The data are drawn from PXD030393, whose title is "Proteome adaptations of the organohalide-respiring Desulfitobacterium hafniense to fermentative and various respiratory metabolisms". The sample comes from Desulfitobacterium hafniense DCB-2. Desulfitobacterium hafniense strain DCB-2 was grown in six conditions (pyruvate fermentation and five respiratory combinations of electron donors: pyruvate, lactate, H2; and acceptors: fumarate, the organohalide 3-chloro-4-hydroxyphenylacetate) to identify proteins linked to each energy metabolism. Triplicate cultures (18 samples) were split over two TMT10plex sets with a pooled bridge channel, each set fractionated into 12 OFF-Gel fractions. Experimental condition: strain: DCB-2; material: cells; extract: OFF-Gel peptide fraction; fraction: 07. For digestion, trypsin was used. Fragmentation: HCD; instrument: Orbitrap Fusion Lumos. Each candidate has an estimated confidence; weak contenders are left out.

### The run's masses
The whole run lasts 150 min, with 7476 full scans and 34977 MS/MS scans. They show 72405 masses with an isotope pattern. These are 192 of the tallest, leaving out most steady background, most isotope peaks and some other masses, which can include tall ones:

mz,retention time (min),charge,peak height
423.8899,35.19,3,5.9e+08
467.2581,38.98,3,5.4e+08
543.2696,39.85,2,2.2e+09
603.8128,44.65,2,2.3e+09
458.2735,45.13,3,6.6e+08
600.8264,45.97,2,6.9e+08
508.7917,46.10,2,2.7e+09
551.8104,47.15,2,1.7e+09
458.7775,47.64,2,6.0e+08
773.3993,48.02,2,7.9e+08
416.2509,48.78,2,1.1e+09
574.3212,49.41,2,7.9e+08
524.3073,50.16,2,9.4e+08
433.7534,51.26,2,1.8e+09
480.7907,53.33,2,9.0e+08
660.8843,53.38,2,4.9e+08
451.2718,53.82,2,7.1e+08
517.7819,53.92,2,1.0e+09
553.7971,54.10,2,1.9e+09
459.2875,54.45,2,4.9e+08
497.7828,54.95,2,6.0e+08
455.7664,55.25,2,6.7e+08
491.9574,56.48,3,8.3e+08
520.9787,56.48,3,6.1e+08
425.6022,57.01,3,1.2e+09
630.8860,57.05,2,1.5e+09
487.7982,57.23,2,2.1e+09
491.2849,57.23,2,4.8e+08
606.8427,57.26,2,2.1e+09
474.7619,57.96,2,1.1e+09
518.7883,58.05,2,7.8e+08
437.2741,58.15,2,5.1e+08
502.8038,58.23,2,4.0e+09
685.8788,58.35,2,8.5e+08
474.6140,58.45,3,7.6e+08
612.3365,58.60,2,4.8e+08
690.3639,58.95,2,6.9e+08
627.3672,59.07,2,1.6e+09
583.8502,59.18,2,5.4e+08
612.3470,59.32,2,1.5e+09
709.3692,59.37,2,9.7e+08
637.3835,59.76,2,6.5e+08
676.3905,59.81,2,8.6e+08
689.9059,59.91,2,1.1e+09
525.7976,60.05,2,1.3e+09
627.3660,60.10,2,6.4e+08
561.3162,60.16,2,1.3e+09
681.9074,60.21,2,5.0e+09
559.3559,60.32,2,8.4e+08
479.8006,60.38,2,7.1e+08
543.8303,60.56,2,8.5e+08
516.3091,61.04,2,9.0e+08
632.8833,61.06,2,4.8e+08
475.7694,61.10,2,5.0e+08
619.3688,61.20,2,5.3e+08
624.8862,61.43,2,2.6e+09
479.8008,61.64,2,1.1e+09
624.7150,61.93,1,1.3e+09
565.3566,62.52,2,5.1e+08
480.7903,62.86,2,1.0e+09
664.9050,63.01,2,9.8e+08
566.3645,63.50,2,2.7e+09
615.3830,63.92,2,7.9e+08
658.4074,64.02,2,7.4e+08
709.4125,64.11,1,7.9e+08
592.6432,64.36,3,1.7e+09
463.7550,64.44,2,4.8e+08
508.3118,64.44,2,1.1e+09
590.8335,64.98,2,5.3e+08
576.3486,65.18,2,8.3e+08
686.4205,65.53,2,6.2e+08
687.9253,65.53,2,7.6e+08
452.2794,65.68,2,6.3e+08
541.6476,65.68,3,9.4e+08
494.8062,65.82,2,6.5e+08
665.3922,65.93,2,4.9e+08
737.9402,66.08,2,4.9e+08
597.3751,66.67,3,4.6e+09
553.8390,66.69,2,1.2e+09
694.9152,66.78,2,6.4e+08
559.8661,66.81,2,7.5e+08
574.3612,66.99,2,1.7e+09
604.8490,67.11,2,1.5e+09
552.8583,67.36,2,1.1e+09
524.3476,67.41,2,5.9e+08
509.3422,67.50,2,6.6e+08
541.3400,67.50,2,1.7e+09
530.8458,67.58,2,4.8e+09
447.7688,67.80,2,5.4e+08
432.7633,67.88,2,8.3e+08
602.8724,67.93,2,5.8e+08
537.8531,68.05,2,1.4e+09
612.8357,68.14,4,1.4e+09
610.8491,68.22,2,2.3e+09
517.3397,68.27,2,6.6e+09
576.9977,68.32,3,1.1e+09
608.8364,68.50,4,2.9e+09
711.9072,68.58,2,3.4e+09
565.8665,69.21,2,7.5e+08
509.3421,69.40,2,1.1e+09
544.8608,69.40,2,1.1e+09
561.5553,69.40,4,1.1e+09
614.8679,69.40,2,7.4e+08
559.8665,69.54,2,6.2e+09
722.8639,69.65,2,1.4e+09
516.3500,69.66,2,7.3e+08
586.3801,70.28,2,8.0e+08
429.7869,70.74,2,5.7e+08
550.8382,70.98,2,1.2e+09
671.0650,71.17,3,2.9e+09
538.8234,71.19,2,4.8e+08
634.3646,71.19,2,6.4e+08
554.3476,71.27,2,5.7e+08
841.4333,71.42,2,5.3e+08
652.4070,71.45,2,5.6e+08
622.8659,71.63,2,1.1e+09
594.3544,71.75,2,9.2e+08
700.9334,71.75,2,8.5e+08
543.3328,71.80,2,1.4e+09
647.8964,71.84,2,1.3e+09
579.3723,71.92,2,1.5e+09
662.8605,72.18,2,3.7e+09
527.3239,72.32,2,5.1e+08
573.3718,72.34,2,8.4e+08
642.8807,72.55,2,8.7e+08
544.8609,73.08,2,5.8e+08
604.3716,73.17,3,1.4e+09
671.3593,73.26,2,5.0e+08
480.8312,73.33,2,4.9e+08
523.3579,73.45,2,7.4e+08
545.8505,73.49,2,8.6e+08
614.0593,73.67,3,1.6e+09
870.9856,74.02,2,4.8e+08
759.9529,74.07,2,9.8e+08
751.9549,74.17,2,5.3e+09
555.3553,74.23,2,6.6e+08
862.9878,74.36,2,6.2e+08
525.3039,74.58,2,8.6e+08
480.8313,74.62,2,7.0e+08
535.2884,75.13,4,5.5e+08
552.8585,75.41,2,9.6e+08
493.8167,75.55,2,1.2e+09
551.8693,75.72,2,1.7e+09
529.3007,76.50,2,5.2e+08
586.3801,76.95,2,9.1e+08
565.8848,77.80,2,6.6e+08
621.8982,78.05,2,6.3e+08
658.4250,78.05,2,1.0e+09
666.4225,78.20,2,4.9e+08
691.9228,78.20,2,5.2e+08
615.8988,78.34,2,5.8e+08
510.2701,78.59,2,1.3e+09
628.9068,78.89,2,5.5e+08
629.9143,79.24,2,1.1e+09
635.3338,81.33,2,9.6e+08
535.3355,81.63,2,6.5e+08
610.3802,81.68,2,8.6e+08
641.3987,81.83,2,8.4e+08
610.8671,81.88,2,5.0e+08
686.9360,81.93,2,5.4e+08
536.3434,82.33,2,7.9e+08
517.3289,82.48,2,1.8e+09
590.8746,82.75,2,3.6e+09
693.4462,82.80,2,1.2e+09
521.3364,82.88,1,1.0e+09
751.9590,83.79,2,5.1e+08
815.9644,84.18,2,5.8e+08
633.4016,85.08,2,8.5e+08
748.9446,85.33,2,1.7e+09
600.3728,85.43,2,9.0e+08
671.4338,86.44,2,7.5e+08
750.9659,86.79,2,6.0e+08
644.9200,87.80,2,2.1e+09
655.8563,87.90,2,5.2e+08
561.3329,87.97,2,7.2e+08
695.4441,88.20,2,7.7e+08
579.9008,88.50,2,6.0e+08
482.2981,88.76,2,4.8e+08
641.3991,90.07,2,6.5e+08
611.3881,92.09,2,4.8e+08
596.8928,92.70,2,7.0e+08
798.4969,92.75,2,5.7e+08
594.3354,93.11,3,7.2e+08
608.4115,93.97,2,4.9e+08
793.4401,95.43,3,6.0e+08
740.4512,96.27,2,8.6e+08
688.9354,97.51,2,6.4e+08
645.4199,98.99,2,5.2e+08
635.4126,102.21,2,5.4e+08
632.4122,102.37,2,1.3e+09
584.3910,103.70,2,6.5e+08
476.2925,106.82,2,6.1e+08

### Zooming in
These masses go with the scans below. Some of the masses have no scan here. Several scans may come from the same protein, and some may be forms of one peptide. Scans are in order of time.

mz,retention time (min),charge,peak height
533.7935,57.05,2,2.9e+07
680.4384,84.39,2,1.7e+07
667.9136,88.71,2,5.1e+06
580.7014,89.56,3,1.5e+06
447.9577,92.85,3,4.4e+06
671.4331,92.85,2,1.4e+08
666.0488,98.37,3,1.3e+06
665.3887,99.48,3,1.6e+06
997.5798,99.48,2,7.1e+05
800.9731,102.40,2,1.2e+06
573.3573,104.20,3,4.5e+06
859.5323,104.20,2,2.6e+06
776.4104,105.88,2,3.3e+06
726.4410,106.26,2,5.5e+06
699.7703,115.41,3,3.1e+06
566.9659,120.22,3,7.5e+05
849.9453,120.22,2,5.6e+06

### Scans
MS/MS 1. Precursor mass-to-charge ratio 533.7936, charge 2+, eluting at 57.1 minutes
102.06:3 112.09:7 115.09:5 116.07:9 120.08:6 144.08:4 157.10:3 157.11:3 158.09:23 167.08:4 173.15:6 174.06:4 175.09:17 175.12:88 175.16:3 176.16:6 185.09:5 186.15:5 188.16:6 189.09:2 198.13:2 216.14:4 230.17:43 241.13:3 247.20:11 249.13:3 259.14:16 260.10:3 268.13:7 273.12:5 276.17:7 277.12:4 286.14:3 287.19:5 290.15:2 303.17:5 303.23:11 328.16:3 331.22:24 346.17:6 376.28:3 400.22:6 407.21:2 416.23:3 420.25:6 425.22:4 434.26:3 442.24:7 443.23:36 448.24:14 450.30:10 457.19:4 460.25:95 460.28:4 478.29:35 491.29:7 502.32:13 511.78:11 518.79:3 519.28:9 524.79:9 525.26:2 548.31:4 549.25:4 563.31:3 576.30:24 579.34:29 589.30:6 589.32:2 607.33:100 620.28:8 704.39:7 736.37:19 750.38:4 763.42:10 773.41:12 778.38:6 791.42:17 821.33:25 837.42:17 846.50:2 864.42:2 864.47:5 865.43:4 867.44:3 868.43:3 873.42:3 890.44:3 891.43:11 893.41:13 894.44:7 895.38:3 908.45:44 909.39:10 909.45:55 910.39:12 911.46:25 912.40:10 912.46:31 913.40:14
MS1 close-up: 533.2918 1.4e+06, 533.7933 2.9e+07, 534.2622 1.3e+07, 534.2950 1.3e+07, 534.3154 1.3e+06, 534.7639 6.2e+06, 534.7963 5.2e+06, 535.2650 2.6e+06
Assigned peaks: y1+ +R = 175.12 | y2+ +T = 276.17 | y4+ +PS = 460.25 | y5+ +E = 589.30 | y6+ +F = 736.37 | b1+ +(tmt)-T = 331.22 | b2+ +F = 478.29 | b3+ +E = 607.33 | b4+ +P = 704.39 | b5+ +S = 791.42 | y1-H2O+ = 157.11 | y1-NH3+ = 158.09 | y2-NH3+ = 259.14 | y3-NH3+ = 346.17 | y4-H2O+ = 442.24 | y4-NH3+ = 443.23 | b2-H2O+ = 460.28 | b3-H2O+ = 589.32 | b5-H2O+ = 773.41 | a1+ = 303.23 | a2+ = 450.30 | a3+ = 579.34 | a5+ = 763.42 | prec-H2O++ = 524.79 | int(PS-CO) = 157.10 | int(PS-H2O) = 167.08 | int(PS) = 185.09 | int(ST) = 189.09 | int(FE-CO) = 249.13 | int(PST-H2O) = 268.13 | int(FE) = 277.12 | int(PST) = 286.14 | imm(E) = 102.06 | imm(R-NH3) = 112.09 | imm(F) = 120.08 | cleaved tag = 230.17
Likeliest peptide: (tmt)-TFEPSTR
Estimated confidence: 0.99
Close rivals: none found
Source protein: Phospho-2-dehydro-3-deoxyheptonate aldolase (Dhaf_1152, B8G0Z6)

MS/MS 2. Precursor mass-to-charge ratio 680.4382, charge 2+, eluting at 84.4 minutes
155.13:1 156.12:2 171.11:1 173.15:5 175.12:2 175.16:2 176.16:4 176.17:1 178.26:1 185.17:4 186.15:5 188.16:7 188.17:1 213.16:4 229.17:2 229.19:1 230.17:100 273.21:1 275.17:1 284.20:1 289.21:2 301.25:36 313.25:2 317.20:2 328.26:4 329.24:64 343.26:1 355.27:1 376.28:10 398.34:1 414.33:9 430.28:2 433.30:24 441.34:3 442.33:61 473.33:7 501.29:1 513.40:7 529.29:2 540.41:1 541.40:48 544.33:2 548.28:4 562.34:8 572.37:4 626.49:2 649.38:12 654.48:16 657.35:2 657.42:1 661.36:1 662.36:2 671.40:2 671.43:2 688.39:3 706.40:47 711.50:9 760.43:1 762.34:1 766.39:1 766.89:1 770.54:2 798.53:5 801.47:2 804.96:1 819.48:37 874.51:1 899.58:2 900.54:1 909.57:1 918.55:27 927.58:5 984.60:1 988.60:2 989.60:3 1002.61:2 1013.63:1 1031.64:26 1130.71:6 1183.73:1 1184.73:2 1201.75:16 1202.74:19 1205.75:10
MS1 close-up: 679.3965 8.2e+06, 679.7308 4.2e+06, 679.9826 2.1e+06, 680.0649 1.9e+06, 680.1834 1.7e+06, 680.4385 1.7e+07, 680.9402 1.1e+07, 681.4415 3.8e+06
Assigned peaks: y1+ +K(tmt) = 376.28 | y2+ +G = 433.30 | y3+ +E = 562.34 | y4+ +S = 649.38 | y5+ +G = 706.40 | y6+ +I = 819.48 | y7+ +V = 918.55 | y8+ +I = 1031.64 | b1+ +(tmt)-V = 329.24 | b2+ +I = 442.33 | b3+ +V = 541.40 | b4+ +I = 654.48 | b5+ +G = 711.50 | b6+ +S = 798.53 | b7+ +E = 927.58 | b8+ +G = 984.60 | y3-H2O+ = 544.33 | y5-H2O+ = 688.39 | y6-H2O+ = 801.47 | y7-H2O+ = 900.54 | y8-H2O+ = 1013.63 | b7-H2O+ = 909.57 | a1+ = 301.25 | a2+ = 414.33 | a3+ = 513.40 | a4+ = 626.49 | a6+ = 770.54 | a7+ = 899.58 | prec-H2O++ = 671.43 | int(IG) = 171.11 | int(IV-CO) = 185.17 | int(IV) = 213.16 | cleaved tag = 230.17
Likeliest peptide: (tmt)-VIVIGSEGK(tmt)
Estimated confidence: 0.99
Close rivals: none found
Source protein: RNA methyltransferase, TrmH family, group 3 (Dhaf_0401, B8G1U5)

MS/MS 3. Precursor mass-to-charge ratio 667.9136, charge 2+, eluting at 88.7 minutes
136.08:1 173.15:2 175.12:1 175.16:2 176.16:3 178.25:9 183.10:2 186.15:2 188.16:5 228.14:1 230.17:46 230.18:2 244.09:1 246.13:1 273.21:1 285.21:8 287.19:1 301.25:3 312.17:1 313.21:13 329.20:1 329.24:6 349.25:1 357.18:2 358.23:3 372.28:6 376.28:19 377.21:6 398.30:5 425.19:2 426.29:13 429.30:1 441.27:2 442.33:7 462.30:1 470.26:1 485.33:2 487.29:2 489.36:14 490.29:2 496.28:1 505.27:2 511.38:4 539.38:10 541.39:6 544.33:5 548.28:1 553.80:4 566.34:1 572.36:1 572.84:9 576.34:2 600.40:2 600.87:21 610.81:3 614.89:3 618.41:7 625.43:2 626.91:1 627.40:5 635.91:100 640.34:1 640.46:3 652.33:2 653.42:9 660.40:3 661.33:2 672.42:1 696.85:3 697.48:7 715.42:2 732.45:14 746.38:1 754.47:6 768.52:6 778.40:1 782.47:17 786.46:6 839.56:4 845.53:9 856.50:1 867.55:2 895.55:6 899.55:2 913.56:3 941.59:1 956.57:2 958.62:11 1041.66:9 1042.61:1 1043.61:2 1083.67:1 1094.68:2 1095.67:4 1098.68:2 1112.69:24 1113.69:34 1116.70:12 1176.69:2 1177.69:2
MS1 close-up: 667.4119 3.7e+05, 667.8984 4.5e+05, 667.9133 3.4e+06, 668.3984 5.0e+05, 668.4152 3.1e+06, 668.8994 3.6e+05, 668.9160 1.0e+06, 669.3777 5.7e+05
Assigned peaks: y1+ +K(tmt) = 376.28 | y2+ +L = 489.36 | y3+ +Q(deam) = 618.41 | y4+ +N = 732.45 | y5+ +L = 845.53 | y6+ +I = 958.62 | b1+ +(tmt)-M(ox) = 377.21 | b2+ +I = 490.29 | y3-H2O+ = 600.40 | y4-NH3+ = 715.42 | y6-NH3+ = 941.59 | b2-CH4SO+ = 426.29 | b3-CH4SO+ = 539.38 | b4-CH4SO+ = 653.42 | b5-CH4SO+ = 782.47 | b6-CH4SO+ = 895.55 | a2+ = 462.30 | prec-CH4SO++ = 635.91 | cleaved tag = 230.17
Likeliest peptide: (tmt)-M(ox)ILNQ(deam)LK(tmt)
Estimated confidence: 0.90
Close rivals: none found
Source protein: Cobalamin B12-binding domain protein (Dhaf_4321, B8FUQ6)

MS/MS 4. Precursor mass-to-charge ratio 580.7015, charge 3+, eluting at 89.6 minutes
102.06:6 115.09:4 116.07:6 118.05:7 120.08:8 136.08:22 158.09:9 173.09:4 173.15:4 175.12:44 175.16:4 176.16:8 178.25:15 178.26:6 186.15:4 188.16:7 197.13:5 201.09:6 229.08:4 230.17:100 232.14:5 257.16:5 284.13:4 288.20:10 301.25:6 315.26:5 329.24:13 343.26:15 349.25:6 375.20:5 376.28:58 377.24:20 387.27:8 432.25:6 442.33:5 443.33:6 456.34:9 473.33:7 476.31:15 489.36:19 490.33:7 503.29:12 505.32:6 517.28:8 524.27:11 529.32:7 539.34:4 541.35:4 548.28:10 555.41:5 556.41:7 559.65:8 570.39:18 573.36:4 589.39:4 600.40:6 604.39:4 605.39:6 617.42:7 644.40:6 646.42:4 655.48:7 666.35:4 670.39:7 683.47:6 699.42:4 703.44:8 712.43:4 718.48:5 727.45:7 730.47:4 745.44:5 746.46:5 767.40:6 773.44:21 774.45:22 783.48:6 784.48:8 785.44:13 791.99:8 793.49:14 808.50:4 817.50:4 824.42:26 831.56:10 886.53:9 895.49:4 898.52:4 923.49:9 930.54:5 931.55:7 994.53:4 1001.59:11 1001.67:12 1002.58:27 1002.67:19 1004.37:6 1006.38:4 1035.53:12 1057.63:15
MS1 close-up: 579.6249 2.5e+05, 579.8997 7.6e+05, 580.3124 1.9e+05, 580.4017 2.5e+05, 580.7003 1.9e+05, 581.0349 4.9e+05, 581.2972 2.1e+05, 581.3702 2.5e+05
Assigned peaks: y1+ +R = 175.12 | y2+ +L = 288.20 | y7+ = 1057.63 | y7++ = 529.32 | y10++ +LNI = 699.42 | b1+ +(tmt)-L = 343.26 | b2+ +L = 456.34 | b3+ +N = 570.39 | b4+ +I = 683.47 | y1-NH3+ = 158.09 | y5-NH3+ = 886.53 | a1+ = 315.26 | a4+ = 655.48 | imm(E) = 102.06 | cleaved tag = 230.17
Likeliest peptide: (tmt)-LLNIPGEK(tmt)ELR
Estimated confidence: 0.70
Close rivals: none found
Source protein: FAD-dependent pyridine nucleotide-disulphide oxidoreductase (Dhaf_0851, B8FX28), if the peptide is right

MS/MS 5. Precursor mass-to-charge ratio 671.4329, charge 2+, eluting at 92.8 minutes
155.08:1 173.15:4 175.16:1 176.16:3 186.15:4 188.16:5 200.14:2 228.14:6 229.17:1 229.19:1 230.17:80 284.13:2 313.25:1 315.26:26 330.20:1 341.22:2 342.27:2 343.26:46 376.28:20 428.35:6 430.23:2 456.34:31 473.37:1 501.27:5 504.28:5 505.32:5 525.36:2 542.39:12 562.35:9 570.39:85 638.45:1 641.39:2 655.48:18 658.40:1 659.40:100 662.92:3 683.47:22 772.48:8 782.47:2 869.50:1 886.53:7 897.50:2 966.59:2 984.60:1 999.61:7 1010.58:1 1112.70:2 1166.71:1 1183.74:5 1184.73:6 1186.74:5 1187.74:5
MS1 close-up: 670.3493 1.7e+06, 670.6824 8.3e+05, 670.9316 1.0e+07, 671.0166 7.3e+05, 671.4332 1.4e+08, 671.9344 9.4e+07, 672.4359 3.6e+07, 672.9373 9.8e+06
Assigned peaks: y1+ +K(tmt) = 376.28 | y2+ +E = 505.32 | y3+ +G = 562.35 | y4+ +P = 659.40 | y4++ = 330.20 | y5+ +I = 772.48 | y6+ +N = 886.53 | y7+ +L = 999.61 | b1+ +(tmt)-L = 343.26 | b2+ +L = 456.34 | b3+ +N = 570.39 | b4+ +I = 683.47 | b7+ +PGE = 966.59 | y4-H2O+ = 641.39 | y6-NH3+ = 869.50 | a1+ = 315.26 | a2+ = 428.35 | a3+ = 542.39 | a4+ = 655.48 | prec-NH3++ = 662.92 | int(PG) = 155.08 | int(LN-CO) = 200.14 | int(LN) = 228.14 | int(PGE) = 284.13 | int(LNI) = 341.22 | cleaved tag = 230.17
Likeliest peptide: (tmt)-LLNIPGEK(tmt)
Estimated confidence: 0.99
Close rivals: none found
Source protein: FAD-dependent pyridine nucleotide-disulphide oxidoreductase (Dhaf_0851, B8FX28)

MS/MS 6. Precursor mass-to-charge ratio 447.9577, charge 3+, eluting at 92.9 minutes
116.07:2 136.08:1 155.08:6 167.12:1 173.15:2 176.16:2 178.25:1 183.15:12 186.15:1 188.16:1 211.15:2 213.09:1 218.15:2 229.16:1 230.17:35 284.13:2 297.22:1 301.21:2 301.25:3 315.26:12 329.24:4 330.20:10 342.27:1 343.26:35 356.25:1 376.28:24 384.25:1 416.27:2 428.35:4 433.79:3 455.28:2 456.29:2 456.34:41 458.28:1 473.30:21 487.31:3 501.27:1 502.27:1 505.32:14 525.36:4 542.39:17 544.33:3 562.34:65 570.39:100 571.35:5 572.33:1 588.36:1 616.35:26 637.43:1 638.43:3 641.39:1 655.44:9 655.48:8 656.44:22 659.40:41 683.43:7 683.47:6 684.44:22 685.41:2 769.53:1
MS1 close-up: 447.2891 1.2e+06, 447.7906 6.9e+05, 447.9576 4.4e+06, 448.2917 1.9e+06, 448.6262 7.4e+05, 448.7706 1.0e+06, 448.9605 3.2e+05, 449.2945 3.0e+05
Same neutral mass as scan 5, in a different charge state and at about the same time. Shared peaks include that scan's b2+, b3+, b4+, y1+, y2+, y3+, y4+ and y4++.
Assigned peaks: y1+ +K(tmt) = 376.28 | y2+ +E = 505.32 | y3+ +G = 562.34 | y4+ +P = 659.40 | y4++ = 330.20 | b1+ +(tmt)-L = 343.26 | b2+ +L = 456.34 | b3+ +N = 570.39 | b4+ +I = 683.47 | y2-H2O+ = 487.31 | y3-H2O+ = 544.33 | y4-H2O+ = 641.39 | a1+ = 315.26 | a2+ = 428.35 | a3+ = 542.39 | a4+ = 655.48 | int(PG) = 155.08 | int(IP-CO) = 183.15 | int(IP) = 211.15 | int(PGE) = 284.13 | cleaved tag = 230.17
Likeliest peptide: (tmt)-LLNIPGEK(tmt)
Estimated confidence: 0.99
Close rivals: none found
Source protein: FAD-dependent pyridine nucleotide-disulphide oxidoreductase (Dhaf_0851, B8FX28)

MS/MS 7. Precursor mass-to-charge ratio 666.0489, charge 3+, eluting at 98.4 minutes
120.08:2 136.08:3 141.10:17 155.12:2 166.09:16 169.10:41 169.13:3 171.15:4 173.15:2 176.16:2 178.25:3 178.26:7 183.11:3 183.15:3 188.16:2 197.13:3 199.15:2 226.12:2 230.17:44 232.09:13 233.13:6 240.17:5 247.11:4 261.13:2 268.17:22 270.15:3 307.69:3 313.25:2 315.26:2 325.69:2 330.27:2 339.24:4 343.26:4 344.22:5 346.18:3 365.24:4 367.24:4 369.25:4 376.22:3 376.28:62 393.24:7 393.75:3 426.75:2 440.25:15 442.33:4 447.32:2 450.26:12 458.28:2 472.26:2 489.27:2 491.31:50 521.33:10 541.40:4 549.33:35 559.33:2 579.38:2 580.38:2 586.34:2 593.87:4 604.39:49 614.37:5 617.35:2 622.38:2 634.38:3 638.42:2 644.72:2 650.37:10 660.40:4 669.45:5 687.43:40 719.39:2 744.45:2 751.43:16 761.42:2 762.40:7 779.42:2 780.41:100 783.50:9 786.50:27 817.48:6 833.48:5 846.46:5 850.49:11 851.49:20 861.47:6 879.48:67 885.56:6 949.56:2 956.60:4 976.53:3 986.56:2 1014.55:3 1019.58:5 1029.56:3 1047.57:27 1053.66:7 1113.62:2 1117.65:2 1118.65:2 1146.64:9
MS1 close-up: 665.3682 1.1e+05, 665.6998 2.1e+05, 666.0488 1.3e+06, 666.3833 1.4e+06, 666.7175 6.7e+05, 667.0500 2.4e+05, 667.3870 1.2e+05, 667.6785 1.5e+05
Assigned peaks: -
Likeliest peptide: not identified

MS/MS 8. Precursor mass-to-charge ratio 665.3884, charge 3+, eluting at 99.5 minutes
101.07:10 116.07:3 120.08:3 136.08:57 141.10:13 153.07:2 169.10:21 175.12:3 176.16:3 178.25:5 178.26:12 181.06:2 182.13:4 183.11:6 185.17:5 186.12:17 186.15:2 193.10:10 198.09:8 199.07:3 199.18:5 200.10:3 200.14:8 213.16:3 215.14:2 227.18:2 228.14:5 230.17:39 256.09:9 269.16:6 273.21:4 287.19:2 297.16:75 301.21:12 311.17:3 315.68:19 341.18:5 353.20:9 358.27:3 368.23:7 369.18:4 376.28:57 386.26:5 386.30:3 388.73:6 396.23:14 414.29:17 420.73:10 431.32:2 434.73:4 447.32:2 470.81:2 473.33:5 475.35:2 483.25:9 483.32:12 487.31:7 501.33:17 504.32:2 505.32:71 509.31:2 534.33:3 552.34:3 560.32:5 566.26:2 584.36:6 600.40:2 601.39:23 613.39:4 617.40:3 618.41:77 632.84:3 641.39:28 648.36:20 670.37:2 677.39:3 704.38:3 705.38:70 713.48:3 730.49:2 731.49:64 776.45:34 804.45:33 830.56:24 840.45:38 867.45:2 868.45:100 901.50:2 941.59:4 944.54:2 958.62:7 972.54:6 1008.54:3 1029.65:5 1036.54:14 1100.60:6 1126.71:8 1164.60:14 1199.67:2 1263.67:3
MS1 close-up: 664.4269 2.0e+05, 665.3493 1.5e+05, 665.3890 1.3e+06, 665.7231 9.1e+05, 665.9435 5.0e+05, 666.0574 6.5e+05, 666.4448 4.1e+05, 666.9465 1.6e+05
Assigned peaks: y1+ +K(tmt) = 376.28 | y2+ +E = 505.32 | y3+ +L = 618.41 | y4+ +I = 731.49 | y5+ +V = 830.56 | y6+ +Q = 958.62 | y7+ +A = 1029.65 | y8+ +P = 1126.71 | b1+ +(tmt)-A = 301.21 | b2+ +L = 414.29 | b3+ +S = 501.33 | b4+ +M(ox) = 648.36 | b5+ +G = 705.38 | b6+ +Y = 868.45 | b8+ +PA = 1036.54 | b9+ +Q = 1164.60 | b10+ +V = 1263.67 | y1-H2O+ = 358.27 | y2-H2O+ = 487.31 | y3-H2O+ = 600.40 | y4-H2O+ = 713.48 | y6-NH3+ = 941.59 | y6-H2O++ = 470.81 | b3-H2O+ = 483.32 | b4-CH4SO+ = 584.36 | b5-CH4SO+ = 641.39 | b6-CH4SO+ = 804.45 | b7-CH4SO+ = 901.50 | b8-CH4SO+ = 972.54 | b9-CH4SO+ = 1100.60 | b10-CH4SO+ = 1199.67 | a1+ = 273.21 | a2+ = 386.30 | a3+ = 473.33 | a5+ = 677.39 | a6+ = 840.45 | a8+ = 1008.54 | int(PA-CO) = 141.10 | int(PA) = 169.10 | int(VI-CO) = 185.17 | int(IL-CO) = 199.18 | int(AQ) = 200.10 | int(QV-CO) = 200.14 | int(VI) = 213.16 | int(IL) = 227.18 | int(QV) = 228.14 | int(PAQ) = 297.16 | int(PAQV) = 396.23 | int(PAQVI) = 509.31 | imm(Q) = 101.07 | imm(Y) = 136.08 | cleaved tag = 230.17
Likeliest peptide: (tmt)-ALSM(ox)GYPAQVILEK(tmt)
Estimated confidence: 0.99
Close rivals: none found
Source protein: Cobalamin B12-binding domain protein (Dhaf_4321, B8FUQ6)

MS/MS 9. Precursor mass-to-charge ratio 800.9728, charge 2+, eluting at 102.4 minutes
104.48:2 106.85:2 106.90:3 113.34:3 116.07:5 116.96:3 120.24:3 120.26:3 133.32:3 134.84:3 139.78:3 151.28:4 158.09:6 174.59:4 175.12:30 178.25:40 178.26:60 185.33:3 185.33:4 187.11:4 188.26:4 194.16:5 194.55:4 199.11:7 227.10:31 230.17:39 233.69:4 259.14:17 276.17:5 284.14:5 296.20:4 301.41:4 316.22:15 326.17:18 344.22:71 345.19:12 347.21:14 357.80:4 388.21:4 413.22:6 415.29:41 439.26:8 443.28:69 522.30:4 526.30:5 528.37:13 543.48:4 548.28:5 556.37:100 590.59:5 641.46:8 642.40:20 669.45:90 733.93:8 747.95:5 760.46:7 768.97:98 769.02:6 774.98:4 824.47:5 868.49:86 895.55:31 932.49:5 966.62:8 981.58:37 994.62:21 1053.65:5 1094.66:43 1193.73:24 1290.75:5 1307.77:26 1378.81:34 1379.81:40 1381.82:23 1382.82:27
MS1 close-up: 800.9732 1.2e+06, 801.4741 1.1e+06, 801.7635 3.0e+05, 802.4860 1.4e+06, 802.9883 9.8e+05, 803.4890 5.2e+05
Assigned peaks: y1+ +R = 175.12 | y2+ +T = 276.17 | y3+ +A = 347.21 | y8+ = 932.49 | b1+ +(tmt)-N = 344.22 | b2+ +V = 443.28 | b3+ +I = 556.37 | b4+ +I = 669.45 | b6+ +PE = 895.55 | b7+ +V = 994.62 | y1-NH3+ = 158.09 | y2-NH3+ = 259.14 | y6-CH4SO+ = 642.40 | y6-NH3++ = 345.19 | y8-CH4SO+ = 868.49 | y9-CH4SO+ = 981.58 | y10-CH4SO+ = 1094.66 | y11-CH4SO+ = 1193.73 | b10-H2O+ = 1307.77 | a1+ = 316.22 | a2+ = 415.29 | a3+ = 528.37 | a4+ = 641.46 | a7+ = 966.62 | prec-CH4SO++ = 768.97 | int(PE-CO) = 199.11 | int(PE) = 227.10 | int(PEV) = 326.17 | int(IPEV) = 439.26 | cleaved tag = 230.17
Likeliest peptide: (tmt)-NVIIPEVLM(ox)ATR
Estimated confidence: 0.98
Close rivals: none found
Source protein: Cobalamin B12-binding domain protein (Dhaf_4321, B8FUQ6)

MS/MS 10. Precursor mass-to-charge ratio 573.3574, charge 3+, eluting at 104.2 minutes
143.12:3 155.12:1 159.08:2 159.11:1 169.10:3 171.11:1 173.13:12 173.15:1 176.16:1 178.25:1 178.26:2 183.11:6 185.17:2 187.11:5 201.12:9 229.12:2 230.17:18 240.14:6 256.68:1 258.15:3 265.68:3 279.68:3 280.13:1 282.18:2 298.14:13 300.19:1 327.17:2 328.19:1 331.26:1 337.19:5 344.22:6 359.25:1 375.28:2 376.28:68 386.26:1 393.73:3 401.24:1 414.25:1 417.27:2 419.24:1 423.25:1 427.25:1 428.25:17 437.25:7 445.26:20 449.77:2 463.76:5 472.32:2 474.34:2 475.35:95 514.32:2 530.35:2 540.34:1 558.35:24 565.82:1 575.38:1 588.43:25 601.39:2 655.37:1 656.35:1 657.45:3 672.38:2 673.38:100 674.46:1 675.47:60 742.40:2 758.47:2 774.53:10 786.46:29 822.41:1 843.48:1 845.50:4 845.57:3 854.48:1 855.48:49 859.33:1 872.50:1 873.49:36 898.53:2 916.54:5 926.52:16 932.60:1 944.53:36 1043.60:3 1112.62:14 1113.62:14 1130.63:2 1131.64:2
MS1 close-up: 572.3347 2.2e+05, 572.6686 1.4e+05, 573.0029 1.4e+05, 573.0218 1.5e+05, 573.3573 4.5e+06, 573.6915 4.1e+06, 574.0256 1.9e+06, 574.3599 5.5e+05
Assigned peaks: y1+ +K(tmt) = 376.28 | y2+ +V = 475.35 | y3+ +L = 588.43 | y4+ +S = 675.47 | y5+ +V = 774.53 | y6+ +A = 845.57 | y7+ +S = 932.60 | b1+ +(tmt)-N = 344.22 | b2+ +T = 445.26 | b3+ +L = 558.35 | b4+ +D = 673.38 | b5+ +L = 786.46 | b6+ +S = 873.49 | b7+ +A = 944.53 | b8+ +V = 1043.60 | b9+ +S = 1130.63 | y1-NH3+ = 359.25 | y4-H2O+ = 657.45 | b2-H2O+ = 427.25 | b3-H2O+ = 540.34 | b4-H2O+ = 655.37 | b4-NH3+ = 656.35 | b6-H2O+ = 855.48 | b7-H2O+ = 926.52 | b9-H2O+ = 1112.62 | a2+ = 417.27 | a3+ = 530.35 | a5+ = 758.47 | a6+ = 845.50 | a7+ = 916.54 | int(AV-CO) = 143.12 | int(SA) = 159.08 | int(VS-CO) = 159.11 | int(VS-H2O) = 169.10 | int(AV) = 171.11 | int(LS-CO) = 173.13 | int(LS-H2O) = 183.11 | int(VS) = 187.11 | int(LS) = 201.12 | int(LD) = 229.12 | int(SAV-H2O) = 240.14 | int(SAV) = 258.15 | int(VSL-H2O) = 282.18 | int(VSL) = 300.19 | cleaved tag = 230.17 | b9-H2O+ 13C = 1113.62 | b9+ 13C = 1131.64
Likeliest peptide: (tmt)-NTLDLSAVSLVK(tmt)
Estimated confidence: 0.99
Close rivals: none found
Source protein: Phospho-2-dehydro-3-deoxyheptonate aldolase (Dhaf_1152, B8G0Z6)

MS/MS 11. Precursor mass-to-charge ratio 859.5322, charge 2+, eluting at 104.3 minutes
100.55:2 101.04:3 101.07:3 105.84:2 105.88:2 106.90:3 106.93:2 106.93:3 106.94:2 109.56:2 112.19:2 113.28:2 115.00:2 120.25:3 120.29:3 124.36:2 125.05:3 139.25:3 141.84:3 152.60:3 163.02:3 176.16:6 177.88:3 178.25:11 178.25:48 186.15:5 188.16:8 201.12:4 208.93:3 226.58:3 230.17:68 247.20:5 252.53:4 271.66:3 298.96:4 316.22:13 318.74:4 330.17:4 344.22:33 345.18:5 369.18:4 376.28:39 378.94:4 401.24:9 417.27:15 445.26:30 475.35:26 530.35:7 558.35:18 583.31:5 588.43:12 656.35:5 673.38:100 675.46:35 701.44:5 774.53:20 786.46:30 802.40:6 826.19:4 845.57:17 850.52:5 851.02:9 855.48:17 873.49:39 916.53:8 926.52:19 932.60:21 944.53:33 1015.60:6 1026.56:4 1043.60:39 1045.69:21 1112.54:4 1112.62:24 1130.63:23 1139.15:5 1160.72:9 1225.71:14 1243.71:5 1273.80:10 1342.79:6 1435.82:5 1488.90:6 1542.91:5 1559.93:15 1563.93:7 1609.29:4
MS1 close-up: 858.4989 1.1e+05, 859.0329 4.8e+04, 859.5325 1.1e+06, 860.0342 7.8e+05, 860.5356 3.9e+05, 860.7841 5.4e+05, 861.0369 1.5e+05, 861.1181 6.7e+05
The same neutral mass as scan 10, in a different charge state and at about the same time. The peaks in common include that scan's b9+, y1+, y2+, y3+, y4+, y5+, y6+ and y7+.
Assigned peaks: y1+ +K(tmt) = 376.28 | y2+ +V = 475.35 | y3+ +L = 588.43 | y4+ +S = 675.46 | y5+ +V = 774.53 | y6+ +A = 845.57 | y7+ +S = 932.60 | y8+ +L = 1045.69 | y9+ +D = 1160.72 | y10+ +L = 1273.80 | b1+ +(tmt)-N = 344.22 | b2+ +T = 445.26 | b3+ +L = 558.35 | b4+ +D = 673.38 | b5+ +L = 786.46 | b6+ +S = 873.49 | b7+ +A = 944.53 | b8+ +V = 1043.60 | b9+ +S = 1130.63 | b10+ +L = 1243.71 | b11+ +V = 1342.79 | b4-NH3+ = 656.35 | b6-H2O+ = 855.48 | b7-H2O+ = 926.52 | b9-H2O+ = 1112.62 | b10-H2O+ = 1225.71 | a1+ = 316.22 | a2+ = 417.27 | a3+ = 530.35 | a7+ = 916.53 | a8+ = 1015.60 | prec-H2O++ = 850.52 | prec-NH3++ = 851.02 | int(LS) = 201.12 | int(TLD) = 330.17 | int(SAVS) = 345.18 | cleaved tag = 230.17
Likeliest peptide: (tmt)-NTLDLSAVSLVK(tmt)
Estimated confidence: 0.99
Close rivals: none found
Source protein: Phospho-2-dehydro-3-deoxyheptonate aldolase (Dhaf_1152, B8G0Z6)

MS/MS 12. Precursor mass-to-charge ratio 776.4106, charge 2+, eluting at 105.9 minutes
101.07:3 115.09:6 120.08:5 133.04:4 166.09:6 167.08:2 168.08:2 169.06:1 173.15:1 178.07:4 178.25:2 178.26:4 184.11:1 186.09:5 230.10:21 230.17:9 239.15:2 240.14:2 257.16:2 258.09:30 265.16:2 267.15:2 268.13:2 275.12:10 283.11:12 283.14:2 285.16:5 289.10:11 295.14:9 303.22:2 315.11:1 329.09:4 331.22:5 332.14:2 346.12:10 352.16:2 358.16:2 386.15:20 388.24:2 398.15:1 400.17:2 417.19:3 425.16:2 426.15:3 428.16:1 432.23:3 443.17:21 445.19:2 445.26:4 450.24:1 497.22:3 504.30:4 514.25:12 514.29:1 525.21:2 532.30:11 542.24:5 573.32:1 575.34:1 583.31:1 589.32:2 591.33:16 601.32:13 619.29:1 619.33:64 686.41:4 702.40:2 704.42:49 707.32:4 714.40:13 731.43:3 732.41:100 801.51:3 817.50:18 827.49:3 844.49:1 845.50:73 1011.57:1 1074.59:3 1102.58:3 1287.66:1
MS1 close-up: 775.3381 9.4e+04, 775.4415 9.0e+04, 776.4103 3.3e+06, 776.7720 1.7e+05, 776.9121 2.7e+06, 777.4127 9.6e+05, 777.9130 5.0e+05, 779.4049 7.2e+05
Assigned peaks: y1+ +F = 166.09 | y2+ +V = 265.16 | y4+ +QG = 450.24 | y6+ +PC(cam) = 707.32 | b1+ +(tmt)-T = 331.22 | b2+ +G = 388.24 | b3+ +G = 445.26 | b4+ +S = 532.30 | b5+ +S = 619.33 | b6+ +L = 732.41 | b7+ +L = 845.50 | b9+ +PC(cam) = 1102.58 | b11+ +QG = 1287.66 | y4-H2O+ = 432.23 | b4-H2O+ = 514.29 | b5-H2O+ = 601.32 | b6-H2O+ = 714.40 | b7-H2O+ = 827.49 | a1+ = 303.22 | a4+ = 504.30 | a5+ = 591.33 | a6+ = 704.42 | a7+ = 817.50 | a9+ = 1074.59 | int(QG) = 186.09 | int(PC(cam)-CO) = 230.10 | int(PC(cam)) = 258.09 | int(QGV) = 285.16 | int(C(cam)Q) = 289.10 | int(C(cam)QG) = 346.12 | int(PC(cam)Q) = 386.15 | int(PC(cam)QG) = 443.17 | int(C(cam)QGV) = 445.19 | int(PC(cam)QGV) = 542.24 | imm(Q) = 101.07 | imm(F) = 120.08 | imm(C(cam)) = 133.04 | cleaved tag = 230.17
Likeliest peptide: (tmt)-TGGSSLLPC(cam)QGVF
Estimated confidence: 0.99
Close rivals: none found
Source protein: FAD-dependent pyridine nucleotide-disulphide oxidoreductase (Dhaf_0851, B8FX28)

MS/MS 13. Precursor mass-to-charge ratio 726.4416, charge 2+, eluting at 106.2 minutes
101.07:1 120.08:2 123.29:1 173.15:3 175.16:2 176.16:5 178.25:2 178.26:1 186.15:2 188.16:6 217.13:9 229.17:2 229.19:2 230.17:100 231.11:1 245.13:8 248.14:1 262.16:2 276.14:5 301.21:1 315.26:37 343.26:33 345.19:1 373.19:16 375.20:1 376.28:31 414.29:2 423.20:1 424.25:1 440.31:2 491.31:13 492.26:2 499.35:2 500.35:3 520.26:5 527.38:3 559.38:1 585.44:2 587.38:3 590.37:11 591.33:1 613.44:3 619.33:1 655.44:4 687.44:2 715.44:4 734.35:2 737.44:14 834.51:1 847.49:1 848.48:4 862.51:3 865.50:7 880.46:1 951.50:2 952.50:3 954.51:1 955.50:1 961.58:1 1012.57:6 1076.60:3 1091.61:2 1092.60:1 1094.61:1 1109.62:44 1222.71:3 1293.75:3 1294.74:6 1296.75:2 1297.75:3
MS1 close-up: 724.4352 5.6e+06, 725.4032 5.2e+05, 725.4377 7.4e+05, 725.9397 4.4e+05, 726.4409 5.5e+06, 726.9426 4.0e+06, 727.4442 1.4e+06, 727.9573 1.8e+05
Assigned peaks: y1+ +K(tmt) = 376.28 | y2+ +D = 491.31 | y3+ +V = 590.37 | y4+ +F = 737.44 | y5+ +Q = 865.50 | y6+ +F = 1012.57 | y7+ +P = 1109.62 | b1+ +(tmt)-I = 343.26 | b2+ +P = 440.31 | b3+ +F = 587.38 | b4+ +Q = 715.44 | b5+ +F = 862.51 | b6+ +V = 961.58 | b7+ +D = 1076.60 | y5-H2O+ = 847.49 | y5-NH3+ = 848.48 | y5-H2O++ = 424.25 | y7-H2O+ = 1091.61 | y7-NH3+ = 1092.60 | a1+ = 315.26 | a3+ = 559.38 | a4+ = 687.44 | a5+ = 834.51 | int(PF-CO) = 217.13 | int(PF) = 245.13 | int(FQ-CO) = 248.14 | int(FQ) = 276.14 | int(PFQ) = 373.19 | int(QFV) = 375.20 | int(FQF) = 423.20 | int(PFQF) = 520.26 | int(PFQFV) = 619.33 | int(PFQFVD) = 734.35 | imm(Q) = 101.07 | imm(F) = 120.08 | cleaved tag = 230.17
Likeliest peptide: (tmt)-IPFQFVDK(tmt)
Estimated confidence: 0.99
Close rivals: none found
Source protein: RNA methyltransferase, TrmH family, group 3 (Dhaf_0401, B8G1U5)

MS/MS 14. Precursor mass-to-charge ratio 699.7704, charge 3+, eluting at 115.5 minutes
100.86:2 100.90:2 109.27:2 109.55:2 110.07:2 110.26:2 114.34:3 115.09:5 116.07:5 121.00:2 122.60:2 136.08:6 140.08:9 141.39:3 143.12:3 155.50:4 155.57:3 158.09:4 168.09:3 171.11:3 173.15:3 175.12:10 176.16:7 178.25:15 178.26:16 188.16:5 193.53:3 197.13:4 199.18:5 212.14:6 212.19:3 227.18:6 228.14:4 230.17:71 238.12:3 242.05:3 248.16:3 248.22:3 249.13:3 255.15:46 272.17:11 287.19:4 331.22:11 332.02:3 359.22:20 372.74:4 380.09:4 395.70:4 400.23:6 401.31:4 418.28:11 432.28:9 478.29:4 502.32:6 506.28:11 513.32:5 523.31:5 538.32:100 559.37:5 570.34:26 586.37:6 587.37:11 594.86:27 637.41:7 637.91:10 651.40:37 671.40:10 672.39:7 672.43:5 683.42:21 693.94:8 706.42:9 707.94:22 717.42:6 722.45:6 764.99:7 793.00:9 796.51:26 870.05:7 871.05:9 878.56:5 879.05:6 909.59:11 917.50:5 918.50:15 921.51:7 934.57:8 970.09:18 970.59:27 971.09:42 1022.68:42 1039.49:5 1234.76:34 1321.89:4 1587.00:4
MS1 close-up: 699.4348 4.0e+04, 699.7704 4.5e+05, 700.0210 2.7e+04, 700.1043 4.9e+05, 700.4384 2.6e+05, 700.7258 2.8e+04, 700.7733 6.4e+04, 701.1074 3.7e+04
Assigned peaks: y1+ +R = 175.12 | y2+ +P = 272.17 | y4+ +GA = 400.23 | y5+ +L = 513.32 | y6+ +G = 570.34 | y7+ +I = 683.42 | y8+ +L = 796.51 | y9+ +L = 909.59 | y10+ +L = 1022.68 | y12+ +PD = 1234.76 | y14++ +FK(tmt) = 870.05 | b1+ +(tmt)-E = 359.22 | b2+ +F = 506.28 | b3++ +K(tmt) = 432.28 | b5++ +PD = 538.32 | b6++ +L = 594.86 | b7++ +L = 651.40 | b8++ +L = 707.94 | b10++ +IG = 793.00 | y1-NH3+ = 158.09 | y2-NH3+ = 255.15 | a1+ = 331.22 | a2+ = 478.29 | int(IG-CO) = 143.12 | int(IG) = 171.11 | int(LL-CO) = 199.18 | int(LL) = 227.18 | int(GLG) = 228.14 | int(FK(tmt)PD) = 717.42 | cleaved tag = 230.17
Likeliest peptide: (tmt)-EFK(tmt)PDLLLIGLGAPR
Estimated confidence: 0.99
Close rivals: none found
Source protein: N-acetylglucosaminyldiphosphoundecaprenol N-acetyl-beta-D-mannosaminyltransferase (Dhaf_4762, B8FZ05)

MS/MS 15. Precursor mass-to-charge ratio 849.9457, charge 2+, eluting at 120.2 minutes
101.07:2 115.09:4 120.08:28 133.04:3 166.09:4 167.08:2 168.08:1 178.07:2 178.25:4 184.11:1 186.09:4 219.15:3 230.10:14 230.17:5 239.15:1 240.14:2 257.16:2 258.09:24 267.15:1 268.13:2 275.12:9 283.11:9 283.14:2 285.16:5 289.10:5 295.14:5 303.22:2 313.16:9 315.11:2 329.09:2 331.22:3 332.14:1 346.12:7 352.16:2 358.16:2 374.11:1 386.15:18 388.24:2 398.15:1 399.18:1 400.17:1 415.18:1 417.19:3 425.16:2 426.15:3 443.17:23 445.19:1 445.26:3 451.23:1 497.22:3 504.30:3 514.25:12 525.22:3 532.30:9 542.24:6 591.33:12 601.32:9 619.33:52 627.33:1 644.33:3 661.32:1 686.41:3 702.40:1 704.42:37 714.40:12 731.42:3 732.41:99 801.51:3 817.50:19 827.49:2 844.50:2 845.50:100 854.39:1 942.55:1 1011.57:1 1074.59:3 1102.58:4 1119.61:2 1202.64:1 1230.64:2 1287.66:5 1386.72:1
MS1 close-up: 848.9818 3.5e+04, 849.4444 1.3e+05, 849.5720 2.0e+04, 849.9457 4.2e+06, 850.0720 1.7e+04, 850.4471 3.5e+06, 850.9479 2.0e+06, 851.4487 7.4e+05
Against scan 12, this peptide measures about 147.07 Da heavier. The peaks in common include that scan's b3+, b4+, b5+, b6+, b7+, b9+, b11+ and y1+. Moved by the same mass: scan 12's y6+ to 854.39 (y7+ here).
Assigned peaks: y1+ +F = 166.09 | y2+ +F = 313.16 | y7+ = 854.39 | b1+ +(tmt)-T = 331.22 | b2+ +G = 388.24 | b3+ +G = 445.26 | b4+ +S = 532.30 | b5+ +S = 619.33 | b6+ +L = 732.41 | b7+ +L = 845.50 | b8+ +P = 942.55 | b9+ +C(cam) = 1102.58 | b10+ +Q = 1230.64 | b11+ +G = 1287.66 | b12+ +V = 1386.72 | y4-H2O+ = 451.23 | b5-H2O+ = 601.32 | b6-H2O+ = 714.40 | b7-H2O+ = 827.49 | a1+ = 303.22 | a4+ = 504.30 | a5+ = 591.33 | a6+ = 704.42 | a7+ = 817.50 | a9+ = 1074.59 | a10+ = 1202.64 | int(QG) = 186.09 | int(PC(cam)-CO) = 230.10 | int(PC(cam)) = 258.09 | int(QGV) = 285.16 | int(C(cam)Q) = 289.10 | int(C(cam)QG) = 346.12 | int(PC(cam)Q) = 386.15 | int(PC(cam)QG) = 443.17 | int(C(cam)QGV) = 445.19 | int(PC(cam)QGV) = 542.24 | imm(Q) = 101.07 | imm(F) = 120.08 | imm(C(cam)) = 133.04 | cleaved tag = 230.17
Likeliest peptide: (tmt)-TGGSSLLPC(cam)QGVFF
Estimated confidence: 0.99
Close rivals: none found
Source protein: FAD-dependent pyridine nucleotide-disulphide oxidoreductase (Dhaf_0851, B8FX28)

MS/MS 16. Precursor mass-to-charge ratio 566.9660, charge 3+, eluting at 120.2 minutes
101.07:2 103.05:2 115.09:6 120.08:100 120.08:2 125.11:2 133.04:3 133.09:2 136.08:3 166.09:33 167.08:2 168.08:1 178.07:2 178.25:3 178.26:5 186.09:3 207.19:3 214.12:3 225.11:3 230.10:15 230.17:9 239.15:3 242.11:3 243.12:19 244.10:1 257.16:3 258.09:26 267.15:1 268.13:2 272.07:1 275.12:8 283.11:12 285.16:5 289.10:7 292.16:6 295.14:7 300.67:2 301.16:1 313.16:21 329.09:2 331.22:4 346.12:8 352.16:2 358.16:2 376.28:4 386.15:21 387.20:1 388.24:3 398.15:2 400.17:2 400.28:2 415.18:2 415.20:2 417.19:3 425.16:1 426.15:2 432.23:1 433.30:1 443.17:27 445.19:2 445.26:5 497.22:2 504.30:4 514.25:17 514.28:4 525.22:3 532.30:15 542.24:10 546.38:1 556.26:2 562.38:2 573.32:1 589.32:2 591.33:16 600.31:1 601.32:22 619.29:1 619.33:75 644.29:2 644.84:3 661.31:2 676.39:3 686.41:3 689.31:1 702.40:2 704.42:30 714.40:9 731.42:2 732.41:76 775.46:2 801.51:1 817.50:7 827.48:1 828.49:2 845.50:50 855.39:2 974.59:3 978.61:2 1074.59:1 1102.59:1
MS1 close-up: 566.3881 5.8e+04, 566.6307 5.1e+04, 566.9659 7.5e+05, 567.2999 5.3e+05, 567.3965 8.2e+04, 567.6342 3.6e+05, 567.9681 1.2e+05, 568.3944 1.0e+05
Same neutral mass as scan 15, in a different charge state and at about the same time. The peaks in common include scan 15's b3+, b4+, b5+, b6+, b7+, b9+, y1+ and y2+.
Assigned peaks: y1+ +F = 166.09 | y2+ +F = 313.16 | b1+ +(tmt)-T = 331.22 | b2+ +G = 388.24 | b3+ +G = 445.26 | b4+ +S = 532.30 | b5+ +S = 619.33 | b6+ +L = 732.41 | b7+ +L = 845.50 | b9+ +PC(cam) = 1102.59 | b4-H2O+ = 514.28 | b5-H2O+ = 601.32 | b6-H2O+ = 714.40 | b7-H2O+ = 827.48 | a4+ = 504.30 | a5+ = 591.33 | a6+ = 704.42 | a7+ = 817.50 | a9+ = 1074.59 | int(QG) = 186.09 | int(PC(cam)-CO) = 230.10 | int(PC(cam)) = 258.09 | int(QGV) = 285.16 | int(C(cam)Q) = 289.10 | int(C(cam)QG) = 346.12 | int(PC(cam)Q) = 386.15 | int(QGVF) = 432.23 | int(PC(cam)QG) = 443.17 | int(C(cam)QGV) = 445.19 | int(PC(cam)QGV) = 542.24 | int(PC(cam)QGVF) = 689.31 | imm(Q) = 101.07 | imm(F) = 120.08 | imm(C(cam)) = 133.04 | cleaved tag = 230.17
Likeliest peptide: (tmt)-TGGSSLLPC(cam)QGVFF
Estimated confidence: 0.99
Close rivals: none found
Source protein: FAD-dependent pyridine nucleotide-disulphide oxidoreductase (Dhaf_0851, B8FX28)

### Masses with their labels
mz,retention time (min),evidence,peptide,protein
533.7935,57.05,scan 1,(tmt)-TFEPSTR,Phospho-2-dehydro-3-deoxyheptonate aldolase (B8G0Z6)
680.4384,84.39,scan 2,(tmt)-VIVIGSEGK(tmt),"RNA methyltransferase, TrmH family, group 3 (B8G1U5)"
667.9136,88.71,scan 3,(tmt)-M(ox)ILNQ(deam)LK(tmt),Cobalamin B12-binding domain protein (B8FUQ6)
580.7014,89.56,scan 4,(tmt)-LLNIPGEK(tmt)ELR (uncertain),"FAD-dependent pyridine nucleotide-disulphide oxidoreductase (B8FX28), if the peptide is right"
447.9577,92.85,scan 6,(tmt)-LLNIPGEK(tmt),FAD-dependent pyridine nucleotide-disulphide oxidoreductase (B8FX28)
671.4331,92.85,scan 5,(tmt)-LLNIPGEK(tmt),FAD-dependent pyridine nucleotide-disulphide oxidoreductase (B8FX28)
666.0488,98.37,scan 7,unknown,-
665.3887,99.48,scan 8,(tmt)-ALSM(ox)GYPAQVILEK(tmt),Cobalamin B12-binding domain protein (B8FUQ6)
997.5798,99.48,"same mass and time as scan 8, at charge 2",(tmt)-ALSM(ox)GYPAQVILEK(tmt),Cobalamin B12-binding domain protein (B8FUQ6)
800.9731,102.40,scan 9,(tmt)-NVIIPEVLM(ox)ATR,Cobalamin B12-binding domain protein (B8FUQ6)
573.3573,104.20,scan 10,(tmt)-NTLDLSAVSLVK(tmt),Phospho-2-dehydro-3-deoxyheptonate aldolase (B8G0Z6)
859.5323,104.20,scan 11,(tmt)-NTLDLSAVSLVK(tmt),Phospho-2-dehydro-3-deoxyheptonate aldolase (B8G0Z6)
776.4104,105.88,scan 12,(tmt)-TGGSSLLPC(cam)QGVF,FAD-dependent pyridine nucleotide-disulphide oxidoreductase (B8FX28)
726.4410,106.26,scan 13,(tmt)-IPFQFVDK(tmt),"RNA methyltransferase, TrmH family, group 3 (B8G1U5)"
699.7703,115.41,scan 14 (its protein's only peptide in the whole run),(tmt)-EFK(tmt)PDLLLIGLGAPR,N-acetylglucosaminyldiphosphoundecaprenol N-acetyl-beta-D-mannosaminyltransferase (B8FZ05) (rests on one peptide)
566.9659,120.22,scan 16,(tmt)-TGGSSLLPC(cam)QGVFF,FAD-dependent pyridine nucleotide-disulphide oxidoreductase (B8FX28)
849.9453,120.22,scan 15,(tmt)-TGGSSLLPC(cam)QGVFF,FAD-dependent pyridine nucleotide-disulphide oxidoreductase (B8FX28)

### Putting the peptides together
- Scans 1, 10 and 11: 2 peptides of Phospho-2-dehydro-3-deoxyheptonate aldolase (Dhaf_1152, B8G0Z6). These scans cover residues 173-191 of its 275 residues.
- Scans 2 and 13: 2 peptides of RNA methyltransferase, TrmH family, group 3 (Dhaf_0401, B8G1U5). These scans cover residues 48-55 and 192-200 of its 246 residues.
- Scans 3, 8 and 9: 3 peptides of Cobalamin B12-binding domain protein (Dhaf_4321, B8FUQ6). These scans cover residues 1-7, 25-38 and 55-66 of its 214 residues.
- Scans 5, 6, 12, 15 and 16: 3 peptides of FAD-dependent pyridine nucleotide-disulphide oxidoreductase (Dhaf_0851, B8FX28). These scans cover residues 117-124 and 224-237 of its 406 residues. Scan 4 may belong here too.